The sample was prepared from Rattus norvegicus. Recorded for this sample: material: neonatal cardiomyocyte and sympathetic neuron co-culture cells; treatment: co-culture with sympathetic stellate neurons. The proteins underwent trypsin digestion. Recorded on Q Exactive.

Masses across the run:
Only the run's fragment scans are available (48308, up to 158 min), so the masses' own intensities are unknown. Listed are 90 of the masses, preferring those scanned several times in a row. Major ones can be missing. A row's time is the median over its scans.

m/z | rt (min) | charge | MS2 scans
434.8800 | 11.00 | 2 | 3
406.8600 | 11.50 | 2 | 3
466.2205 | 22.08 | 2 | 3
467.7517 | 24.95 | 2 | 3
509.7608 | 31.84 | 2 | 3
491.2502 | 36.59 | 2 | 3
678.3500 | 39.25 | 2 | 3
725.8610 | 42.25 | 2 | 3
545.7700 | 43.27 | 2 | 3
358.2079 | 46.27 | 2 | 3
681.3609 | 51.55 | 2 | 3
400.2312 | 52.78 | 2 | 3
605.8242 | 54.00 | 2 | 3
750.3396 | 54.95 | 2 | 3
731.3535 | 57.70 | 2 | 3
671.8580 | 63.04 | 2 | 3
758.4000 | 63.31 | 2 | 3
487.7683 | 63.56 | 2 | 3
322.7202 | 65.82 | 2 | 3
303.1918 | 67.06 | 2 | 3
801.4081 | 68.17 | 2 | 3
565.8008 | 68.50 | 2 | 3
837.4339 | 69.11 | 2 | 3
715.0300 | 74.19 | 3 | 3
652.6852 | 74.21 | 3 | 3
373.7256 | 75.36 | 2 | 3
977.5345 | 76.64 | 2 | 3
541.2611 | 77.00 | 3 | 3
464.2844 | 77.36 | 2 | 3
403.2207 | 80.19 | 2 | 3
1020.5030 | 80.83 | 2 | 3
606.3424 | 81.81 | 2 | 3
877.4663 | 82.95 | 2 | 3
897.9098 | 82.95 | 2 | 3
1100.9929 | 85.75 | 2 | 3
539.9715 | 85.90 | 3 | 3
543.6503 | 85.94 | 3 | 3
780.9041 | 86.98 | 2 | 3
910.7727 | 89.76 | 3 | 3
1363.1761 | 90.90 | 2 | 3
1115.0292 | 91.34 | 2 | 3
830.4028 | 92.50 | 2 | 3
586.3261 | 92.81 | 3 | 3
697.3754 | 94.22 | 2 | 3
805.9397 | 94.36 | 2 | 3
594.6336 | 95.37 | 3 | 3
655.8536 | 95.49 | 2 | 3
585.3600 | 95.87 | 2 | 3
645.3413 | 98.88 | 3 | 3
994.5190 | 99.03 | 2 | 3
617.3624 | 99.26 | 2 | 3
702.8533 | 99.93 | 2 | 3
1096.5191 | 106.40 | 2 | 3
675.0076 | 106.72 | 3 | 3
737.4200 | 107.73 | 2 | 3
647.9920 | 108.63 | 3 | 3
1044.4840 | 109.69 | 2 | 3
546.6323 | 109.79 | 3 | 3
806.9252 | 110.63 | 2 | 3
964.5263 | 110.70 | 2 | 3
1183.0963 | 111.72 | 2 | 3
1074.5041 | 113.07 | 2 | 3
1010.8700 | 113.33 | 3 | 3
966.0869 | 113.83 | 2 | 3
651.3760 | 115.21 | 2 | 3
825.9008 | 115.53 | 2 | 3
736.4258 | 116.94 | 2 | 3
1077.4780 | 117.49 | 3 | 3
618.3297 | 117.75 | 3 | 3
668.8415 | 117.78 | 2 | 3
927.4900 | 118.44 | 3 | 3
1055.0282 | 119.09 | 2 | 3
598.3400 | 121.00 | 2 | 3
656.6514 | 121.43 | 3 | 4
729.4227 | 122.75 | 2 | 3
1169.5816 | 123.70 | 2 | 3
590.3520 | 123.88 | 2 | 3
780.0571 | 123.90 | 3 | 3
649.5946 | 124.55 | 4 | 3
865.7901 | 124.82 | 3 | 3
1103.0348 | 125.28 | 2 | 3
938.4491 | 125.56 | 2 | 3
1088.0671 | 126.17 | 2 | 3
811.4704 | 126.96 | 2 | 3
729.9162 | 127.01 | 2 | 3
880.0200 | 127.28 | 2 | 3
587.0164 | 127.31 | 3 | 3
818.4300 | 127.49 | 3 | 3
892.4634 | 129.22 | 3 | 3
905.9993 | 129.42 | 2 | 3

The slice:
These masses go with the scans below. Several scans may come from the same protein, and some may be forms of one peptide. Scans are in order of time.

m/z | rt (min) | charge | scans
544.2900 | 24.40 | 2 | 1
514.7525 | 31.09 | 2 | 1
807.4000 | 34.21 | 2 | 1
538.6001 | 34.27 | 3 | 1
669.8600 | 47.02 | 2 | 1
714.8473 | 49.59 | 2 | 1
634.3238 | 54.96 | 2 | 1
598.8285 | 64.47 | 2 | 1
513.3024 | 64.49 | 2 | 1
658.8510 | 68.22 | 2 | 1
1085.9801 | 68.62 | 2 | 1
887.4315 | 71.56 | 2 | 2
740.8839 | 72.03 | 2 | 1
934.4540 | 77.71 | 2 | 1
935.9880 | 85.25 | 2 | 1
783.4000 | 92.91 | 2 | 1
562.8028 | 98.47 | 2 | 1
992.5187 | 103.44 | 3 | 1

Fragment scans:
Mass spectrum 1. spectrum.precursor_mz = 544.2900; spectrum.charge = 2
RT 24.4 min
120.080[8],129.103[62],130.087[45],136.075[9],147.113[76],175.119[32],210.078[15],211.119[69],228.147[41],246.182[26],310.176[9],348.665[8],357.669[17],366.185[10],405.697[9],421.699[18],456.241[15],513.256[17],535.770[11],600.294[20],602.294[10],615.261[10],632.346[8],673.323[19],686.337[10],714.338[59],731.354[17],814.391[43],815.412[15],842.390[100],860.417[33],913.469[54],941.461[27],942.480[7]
Fragment matches:
147.11 → y1
246.18 → y2
632.35 → y6
860.42 → y8
228.15 → b2
456.24 → b4
513.26 → b5
600.29 → b6
714.34 → b7
357.67 → b7(2+)
842.39 → b8
421.70 → b8(2+)
941.46 → b9
129.10 → y1-H2O
130.09 → y1-NH3
211.12 → b2-NH3
348.67 → b7-H2O(2+)
686.34 → a7
913.47 → a9
535.77 → prec-NH3(2+)
615.26 → PMGSNQ internal
Likeliest peptide: ARPMGSNQVK
Conf.: fairly high, 90%

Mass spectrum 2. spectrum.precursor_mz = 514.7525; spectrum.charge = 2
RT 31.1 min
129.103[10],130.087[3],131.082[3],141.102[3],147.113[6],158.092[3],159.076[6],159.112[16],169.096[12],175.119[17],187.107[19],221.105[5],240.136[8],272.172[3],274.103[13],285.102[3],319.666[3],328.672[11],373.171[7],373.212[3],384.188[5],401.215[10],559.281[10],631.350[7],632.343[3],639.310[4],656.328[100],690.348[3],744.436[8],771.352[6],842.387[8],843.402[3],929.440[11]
Fragment matches:
175.12 → y1
401.22 → y3
559.28 → y5
656.33 → y6
328.67 → y6(2+)
771.35 → y7
842.39 → y8
929.44 → y9
187.11 → b2
373.17 → b4
158.09 → y1-NH3
384.19 → y3-NH3
639.31 → y6-NH3
319.67 → y6-H2O(2+)
169.10 → b2-H2O
240.14 → b3-H2O
159.11 → a2
131.08 → SA-CO internal
159.08 → SA internal
274.10 → SAD internal
Likeliest peptide: VSADPGTPER
Conf.: high, 99%

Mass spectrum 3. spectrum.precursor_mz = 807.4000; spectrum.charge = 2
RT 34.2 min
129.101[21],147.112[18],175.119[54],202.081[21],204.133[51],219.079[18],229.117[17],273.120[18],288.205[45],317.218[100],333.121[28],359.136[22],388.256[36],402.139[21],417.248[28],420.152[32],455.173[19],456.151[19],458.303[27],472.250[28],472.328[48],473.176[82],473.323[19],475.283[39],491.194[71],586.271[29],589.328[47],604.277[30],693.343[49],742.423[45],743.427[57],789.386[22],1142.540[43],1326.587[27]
Fragment matches:
175.12 → y1
288.21 → y2
417.25 → y3
1142.54 → y10
693.34 → y12(2+)
229.12 → b2
472.25 → b4
1326.59 → b12
Likeliest peptide: VESRPEAQGQDEIR
Conf.: fairly high, 90%

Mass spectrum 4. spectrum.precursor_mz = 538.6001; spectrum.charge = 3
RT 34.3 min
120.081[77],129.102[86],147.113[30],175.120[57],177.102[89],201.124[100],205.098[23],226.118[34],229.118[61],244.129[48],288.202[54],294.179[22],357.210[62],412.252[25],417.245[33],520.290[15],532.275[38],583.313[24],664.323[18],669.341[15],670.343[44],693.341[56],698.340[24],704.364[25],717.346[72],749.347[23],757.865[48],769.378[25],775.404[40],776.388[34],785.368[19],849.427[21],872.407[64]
Same neutral mass as scan 3, in a different charge state and at about the same time. The peaks in common include that scan's b2, y1, y2, y3 and y12(2+).
Fragment matches:
175.12 → y1
288.20 → y2
417.25 → y3
532.28 → y4
717.35 → y6
693.34 → y12(2+)
757.87 → y13(2+)
229.12 → b2
698.34 → b6
769.38 → b7
749.35 → y13-NH3(2+)
201.12 → a2
Likeliest peptide: VESRPEAQGQDEIR
Conf.: high, 99%

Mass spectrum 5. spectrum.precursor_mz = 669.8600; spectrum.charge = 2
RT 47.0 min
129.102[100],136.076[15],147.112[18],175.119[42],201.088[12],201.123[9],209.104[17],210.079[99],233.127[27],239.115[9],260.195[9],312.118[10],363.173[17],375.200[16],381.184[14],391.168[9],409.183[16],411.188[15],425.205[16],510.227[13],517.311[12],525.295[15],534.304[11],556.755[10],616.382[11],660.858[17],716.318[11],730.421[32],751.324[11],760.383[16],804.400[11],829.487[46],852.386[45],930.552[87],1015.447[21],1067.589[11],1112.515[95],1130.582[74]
Fragment matches:
175.12 → y1
517.31 → y4
616.38 → y5
730.42 → y6
829.49 → y7
930.55 → y8
1067.59 → y9
534.30 → y9(2+)
201.09 → b2
409.18 → b4
510.23 → b5
525.30 → y9-H2O(2+)
391.17 → b4-H2O
804.40 → b8-H2O
660.86 → prec-H2O(2+)
Likeliest peptide: EAAHTVNVQTLR
Conf.: high, 99%

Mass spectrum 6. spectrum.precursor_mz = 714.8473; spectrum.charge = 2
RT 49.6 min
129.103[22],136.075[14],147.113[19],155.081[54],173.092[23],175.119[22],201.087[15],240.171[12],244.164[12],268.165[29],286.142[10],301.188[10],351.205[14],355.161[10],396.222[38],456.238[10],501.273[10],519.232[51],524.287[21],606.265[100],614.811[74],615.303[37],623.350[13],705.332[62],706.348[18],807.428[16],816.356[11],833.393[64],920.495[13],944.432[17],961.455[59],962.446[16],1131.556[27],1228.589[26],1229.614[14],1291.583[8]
Fragment matches:
175.12 → y1
519.23 → y4
606.27 → y5
705.33 → y6
833.39 → y7
961.46 → y8
1131.56 → y10
614.81 → y11(2+)
201.09 → b2
355.16 → b4
816.36 → y7-NH3
944.43 → y8-NH3
173.09 → a2
155.08 → PG internal
268.17 → PGL internal
396.22 → PGLQ internal
623.35 → PGLQQV internal
Likeliest peptide: AEPGLQQVSPSC[Carbamidomethyl]R
Conf.: high, 99%

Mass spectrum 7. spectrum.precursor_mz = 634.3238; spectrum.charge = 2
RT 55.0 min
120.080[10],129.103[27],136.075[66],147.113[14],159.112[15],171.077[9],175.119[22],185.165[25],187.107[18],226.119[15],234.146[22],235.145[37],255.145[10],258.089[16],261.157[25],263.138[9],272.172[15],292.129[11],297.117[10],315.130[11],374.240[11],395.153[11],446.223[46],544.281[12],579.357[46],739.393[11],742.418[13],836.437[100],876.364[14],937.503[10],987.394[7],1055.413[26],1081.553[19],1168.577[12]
Fragment matches:
175.12 → y1
272.17 → y2
579.36 → y5
739.39 → y6
836.44 → y7
937.50 → y8
1081.55 → y10
1168.58 → y11
187.11 → b2
255.15 → y2-NH3
226.12 → b3-H2O
159.11 → a2
258.09 → PC[Carbamidomethyl] internal
Likeliest peptide: VSGSTPC[Carbamidomethyl]PPLPR
Conf.: high, 99%

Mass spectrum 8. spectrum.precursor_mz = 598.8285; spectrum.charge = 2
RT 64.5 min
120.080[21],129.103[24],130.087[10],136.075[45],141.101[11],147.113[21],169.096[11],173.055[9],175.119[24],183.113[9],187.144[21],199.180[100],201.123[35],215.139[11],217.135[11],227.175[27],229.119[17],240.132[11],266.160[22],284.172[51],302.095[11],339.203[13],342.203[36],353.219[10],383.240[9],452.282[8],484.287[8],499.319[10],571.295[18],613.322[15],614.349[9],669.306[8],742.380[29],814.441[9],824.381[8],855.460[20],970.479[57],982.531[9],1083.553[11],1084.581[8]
Fragment matches:
147.11 → y1
284.17 → y2
383.24 → y3
484.29 → y4
613.32 → y5
742.38 → y6
855.46 → y7
970.48 → y8
1083.55 → y9
227.18 → b2
342.20 → b3
129.10 → y1-H2O
130.09 → y1-NH3
266.16 → y2-H2O
199.18 → a2
183.11 → TV-H2O internal
201.12 → TV internal
229.12 → LD internal
Likeliest peptide: LLDIEETVHK
Conf.: high, 99%

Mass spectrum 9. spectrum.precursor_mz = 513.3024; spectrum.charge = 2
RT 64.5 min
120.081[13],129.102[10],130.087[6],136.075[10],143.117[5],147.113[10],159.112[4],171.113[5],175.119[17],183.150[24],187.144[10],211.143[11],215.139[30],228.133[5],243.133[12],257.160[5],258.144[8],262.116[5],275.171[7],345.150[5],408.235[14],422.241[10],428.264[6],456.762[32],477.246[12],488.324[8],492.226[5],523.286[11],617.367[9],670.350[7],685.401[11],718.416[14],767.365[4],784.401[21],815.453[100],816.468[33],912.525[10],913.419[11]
Fragment matches:
175.12 → y1
488.32 → y4
617.37 → y5
718.42 → y6
815.45 → y7
408.24 → y7(2+)
912.53 → y8
456.76 → y8(2+)
211.14 → b2
183.15 → a2
Likeliest peptide: LPPTESIIR
Conf.: high, 99%

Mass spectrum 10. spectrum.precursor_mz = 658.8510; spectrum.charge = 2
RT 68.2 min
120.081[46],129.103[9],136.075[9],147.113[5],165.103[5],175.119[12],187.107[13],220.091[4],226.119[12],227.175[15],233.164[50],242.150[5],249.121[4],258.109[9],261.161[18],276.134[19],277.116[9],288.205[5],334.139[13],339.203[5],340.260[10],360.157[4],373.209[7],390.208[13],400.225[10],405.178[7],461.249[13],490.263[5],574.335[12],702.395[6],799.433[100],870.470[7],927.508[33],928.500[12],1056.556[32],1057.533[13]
Fragment matches:
175.12 → y1
461.25 → y5
574.34 → y6
702.40 → y7
799.43 → y8
400.23 → y8(2+)
870.47 → y9
1056.56 → y11
261.16 → b2
390.21 → b3
927.51 → b9
233.16 → a2
226.12 → PQ internal
242.15 → QL internal
258.11 → EGA internal
334.14 → FEG internal
339.20 → PQL internal
405.18 → FEGA internal
120.08 → Imm-F
Likeliest peptide: LFEGAPQLAGGTR
Conf.: high, 99%

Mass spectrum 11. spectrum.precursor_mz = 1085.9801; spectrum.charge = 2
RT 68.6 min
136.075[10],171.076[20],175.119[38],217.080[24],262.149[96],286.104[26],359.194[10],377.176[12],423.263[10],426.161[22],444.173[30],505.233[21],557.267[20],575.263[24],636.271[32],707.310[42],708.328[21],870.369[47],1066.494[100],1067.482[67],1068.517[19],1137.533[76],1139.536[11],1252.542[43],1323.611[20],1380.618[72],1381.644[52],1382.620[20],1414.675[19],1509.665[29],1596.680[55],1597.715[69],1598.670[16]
Fragment matches:
175.12 → y1
262.15 → y2
377.18 → y3
505.23 → y4
636.27 → y5
707.31 → y6
870.37 → y7
1066.49 → y9
1137.53 → y10
1252.54 → y11
1323.61 → y12
1380.62 → y13
1509.67 → y14
1596.68 → y15
217.08 → b2
575.26 → b6
286.10 → b3-H2O
444.17 → b5-H2O
136.08 → Imm-Y
Likeliest peptide: TDSTGLSEGADAPVYAMQDSR
Conf.: high, 99%

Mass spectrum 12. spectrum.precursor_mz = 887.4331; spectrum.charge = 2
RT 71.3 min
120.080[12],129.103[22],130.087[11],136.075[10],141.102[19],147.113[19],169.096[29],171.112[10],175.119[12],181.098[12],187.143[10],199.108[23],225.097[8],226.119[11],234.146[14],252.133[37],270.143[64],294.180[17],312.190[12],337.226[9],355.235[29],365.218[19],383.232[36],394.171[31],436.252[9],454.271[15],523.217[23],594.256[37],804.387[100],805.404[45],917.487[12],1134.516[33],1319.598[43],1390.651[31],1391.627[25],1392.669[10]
Fragment matches:
147.11 → y1
234.15 → y2
394.17 → y3
523.22 → y4
594.26 → y5
804.39 → y7
917.49 → y8
1134.52 → y10
1319.60 → y12
1390.65 → y13
169.10 → b2
270.14 → b3
383.23 → b4
454.27 → b5
129.10 → y1-H2O
130.09 → y1-NH3
252.13 → b3-H2O
365.22 → b4-H2O
436.25 → b5-H2O
141.10 → a2
355.24 → a4
171.11 → PT-CO internal
181.10 → PT-H2O internal
199.11 → PT internal
294.18 → PTI-H2O internal
312.19 → PTI internal
Likeliest peptide: APTIAGQGC[Carbamidomethyl]LPLAEC[Carbamidomethyl]SK picked at isotope +1
Conf.: high, 99%

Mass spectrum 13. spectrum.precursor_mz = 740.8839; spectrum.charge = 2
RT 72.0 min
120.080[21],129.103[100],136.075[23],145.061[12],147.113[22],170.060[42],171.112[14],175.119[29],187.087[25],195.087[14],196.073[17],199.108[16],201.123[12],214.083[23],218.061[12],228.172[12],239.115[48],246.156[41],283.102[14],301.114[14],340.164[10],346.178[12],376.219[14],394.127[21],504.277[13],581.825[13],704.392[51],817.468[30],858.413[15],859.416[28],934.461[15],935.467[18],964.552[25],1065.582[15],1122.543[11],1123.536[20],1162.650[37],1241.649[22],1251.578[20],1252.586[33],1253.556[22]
Fragment matches:
147.11 → y1
376.22 → y4
504.28 → y5
704.39 → y7
817.47 → y8
964.55 → y9
1065.58 → y10
1162.65 → y11
581.83 → y11(2+)
145.06 → b2
129.10 → y1-H2O
201.12 → y2-NH3
214.08 → b3-H2O
301.11 → b4-H2O
346.18 → PTF internal
120.08 → Imm-F
Likeliest peptide: GSSSPTFISIQSAAK
Conf.: high, 99%

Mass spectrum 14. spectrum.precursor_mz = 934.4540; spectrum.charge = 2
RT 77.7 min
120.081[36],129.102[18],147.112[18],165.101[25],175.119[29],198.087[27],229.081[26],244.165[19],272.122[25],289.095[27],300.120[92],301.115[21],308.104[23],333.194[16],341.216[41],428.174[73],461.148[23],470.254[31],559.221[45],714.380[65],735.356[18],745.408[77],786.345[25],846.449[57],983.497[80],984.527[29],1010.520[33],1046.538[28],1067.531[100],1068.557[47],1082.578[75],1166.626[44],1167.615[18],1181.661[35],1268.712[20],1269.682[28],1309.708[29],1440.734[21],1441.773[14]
Fragment matches:
175.12 → y1
745.41 → y6
846.45 → y7
983.50 → y8
1082.58 → y9
1181.66 → y10
1309.71 → y11
1440.73 → y12
229.08 → b2
300.12 → b3
428.17 → b4
559.22 → b5
786.35 → b7
272.12 → a3
Likeliest peptide: [Acetyl]-ADAQMQVVHTPTIQMR
Conf.: fairly high, 90%

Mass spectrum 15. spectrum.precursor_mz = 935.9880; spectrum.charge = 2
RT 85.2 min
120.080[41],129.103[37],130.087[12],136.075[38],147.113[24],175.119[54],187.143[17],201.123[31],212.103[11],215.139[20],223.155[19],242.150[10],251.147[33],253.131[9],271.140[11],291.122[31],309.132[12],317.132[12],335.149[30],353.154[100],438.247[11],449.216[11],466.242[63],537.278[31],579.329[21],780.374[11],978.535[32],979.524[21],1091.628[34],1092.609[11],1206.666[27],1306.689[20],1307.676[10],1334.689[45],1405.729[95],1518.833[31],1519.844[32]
Fragment matches:
175.12 → y1
579.33 → y4
978.54 → y8
1091.63 → y9
1206.67 → y10
1334.69 → y11
1518.83 → y13
353.15 → b3
466.24 → b4
537.28 → b5
780.37 → b7
1405.73 → b13
335.15 → b3-H2O
449.22 → b4-NH3
438.25 → a4
201.12 → IS internal
136.08 → Imm-Y
1519.84 → y13 13C
Likeliest peptide: NTHLAQDISQALLYQR
Conf.: high, 99%

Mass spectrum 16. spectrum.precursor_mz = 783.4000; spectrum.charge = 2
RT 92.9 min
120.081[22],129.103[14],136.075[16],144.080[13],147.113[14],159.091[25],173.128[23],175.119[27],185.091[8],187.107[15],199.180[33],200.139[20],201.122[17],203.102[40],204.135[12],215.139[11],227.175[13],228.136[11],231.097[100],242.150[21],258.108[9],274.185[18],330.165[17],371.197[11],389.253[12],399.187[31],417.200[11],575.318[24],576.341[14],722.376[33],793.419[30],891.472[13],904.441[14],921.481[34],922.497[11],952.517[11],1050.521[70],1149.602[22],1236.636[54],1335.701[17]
Fragment matches:
175.12 → y1
389.25 → y3
575.32 → y5
722.38 → y6
793.42 → y7
921.48 → y8
1050.52 → y9
1149.60 → y10
1236.64 → y11
1335.70 → y12
231.10 → b2
330.17 → b3
417.20 → b4
904.44 → y8-NH3
399.19 → b4-H2O
203.10 → a2
187.11 → VS internal
215.14 → LT internal
258.11 → EQ internal
120.08 → Imm-F
Likeliest peptide: TEVSVEQAFGELTR
Conf.: fairly high, 90%

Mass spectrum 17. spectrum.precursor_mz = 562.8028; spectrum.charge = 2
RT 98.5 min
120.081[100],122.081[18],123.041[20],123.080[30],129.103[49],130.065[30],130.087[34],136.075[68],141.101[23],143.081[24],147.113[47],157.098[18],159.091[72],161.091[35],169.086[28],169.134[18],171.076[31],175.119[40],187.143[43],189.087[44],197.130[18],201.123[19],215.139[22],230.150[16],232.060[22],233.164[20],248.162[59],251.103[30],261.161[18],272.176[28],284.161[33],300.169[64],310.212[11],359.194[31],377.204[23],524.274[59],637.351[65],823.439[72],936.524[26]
Fragment matches:
147.11 → y1
248.16 → y2
377.20 → y3
524.27 → y4
637.35 → y5
823.44 → y6
936.52 → y7
189.09 → b2
129.10 → y1-H2O
130.09 → y1-NH3
230.15 → y2-H2O
359.19 → y3-H2O
171.08 → b2-H2O
284.16 → b3-H2O
161.09 → a2
187.14 → TL-CO internal
197.13 → TL-H2O internal
215.14 → TL internal
233.16 → LF-CO internal
261.16 → LF internal
272.18 → LW-CO internal
300.17 → LW internal
120.08 → Imm-F
159.09 → Imm-W
Likeliest peptide: STLWLFETK
Conf.: high, 99%

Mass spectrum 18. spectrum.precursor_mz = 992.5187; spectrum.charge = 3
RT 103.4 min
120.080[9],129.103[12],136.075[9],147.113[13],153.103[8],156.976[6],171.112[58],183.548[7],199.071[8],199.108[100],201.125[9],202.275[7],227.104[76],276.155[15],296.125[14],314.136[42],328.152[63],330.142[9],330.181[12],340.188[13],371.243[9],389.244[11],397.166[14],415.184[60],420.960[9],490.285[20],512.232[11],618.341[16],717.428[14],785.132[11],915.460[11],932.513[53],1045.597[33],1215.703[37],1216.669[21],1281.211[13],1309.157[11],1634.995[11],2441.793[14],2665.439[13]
Fragment matches:
147.11 → y1
276.16 → y2
389.24 → y3
490.29 → y4
618.34 → y5
717.43 → y6
932.51 → y8
1045.60 → y9
1215.70 → y11
199.11 → b2
328.15 → b3
415.18 → b4
512.23 → b5
129.10 → y1-H2O
915.46 → y8-NH3
397.17 → b4-H2O
171.11 → a2
201.13 → LS internal
227.10 → PE internal
296.13 → PES-H2O internal
314.14 → PES internal
340.19 → PEI internal
Likeliest peptide: TPESPEIVQGSHQELQGLLSQVQTLEK
Conf.: high, 99%

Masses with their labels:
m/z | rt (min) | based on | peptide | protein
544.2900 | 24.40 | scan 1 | ARPMGSNQVK | Xirp1
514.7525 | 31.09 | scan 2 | VSADPGTPER | Xirp1
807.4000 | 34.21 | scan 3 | VESRPEAQGQDEIR | Xirp1
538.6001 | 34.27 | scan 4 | VESRPEAQGQDEIR | Xirp1
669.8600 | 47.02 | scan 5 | EAAHTVNVQTLR | Xirp1
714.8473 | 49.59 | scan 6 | AEPGLQQVSPSC[Carbamidomethyl]R | Xirp1
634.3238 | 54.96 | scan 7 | VSGSTPC[Carbamidomethyl]PPLPR | Xirp1
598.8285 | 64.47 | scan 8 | LLDIEETVHK | Xirp1
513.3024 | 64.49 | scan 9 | LPPTESIIR | Xirp1
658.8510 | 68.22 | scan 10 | LFEGAPQLAGGTR | Xirp1
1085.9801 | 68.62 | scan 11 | TDSTGLSEGADAPVYAMQDSR | Xirp1
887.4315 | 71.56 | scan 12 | APTIAGQGC[Carbamidomethyl]LPLAEC[Carbamidomethyl]SK picked at isotope +1 | Xirp1
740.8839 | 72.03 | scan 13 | GSSSPTFISIQSAAK | Xirp1
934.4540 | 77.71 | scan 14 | [Acetyl]-ADAQMQVVHTPTIQMR | Xirp1
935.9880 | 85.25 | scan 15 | NTHLAQDISQALLYQR | Xirp1
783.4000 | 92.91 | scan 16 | TEVSVEQAFGELTR | Xirp1
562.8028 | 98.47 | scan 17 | STLWLFETK | Xirp1
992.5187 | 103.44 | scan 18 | TPESPEIVQGSHQELQGLLSQVQTLEK | Xirp1

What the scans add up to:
- Scans 1, 2, 3, 4, 5, 6, 7, 8, 9, 10, 11, 12, 13, 14, 15, 16, 17 and 18: 17 peptides of Xin actin-binding repeat containing 1 (Xirp1, A0A8I5YBK9). These scans cover residues 2-17, 379-387, 473-493, 760-769, 967-975, 990-1001, 1368-1384, 1451-1489, 1491-1503, 1512-1525, 1541-1550, 1586-1595, 1606-1619, 1643-1670 and 1688-1703 of its 1822 residues.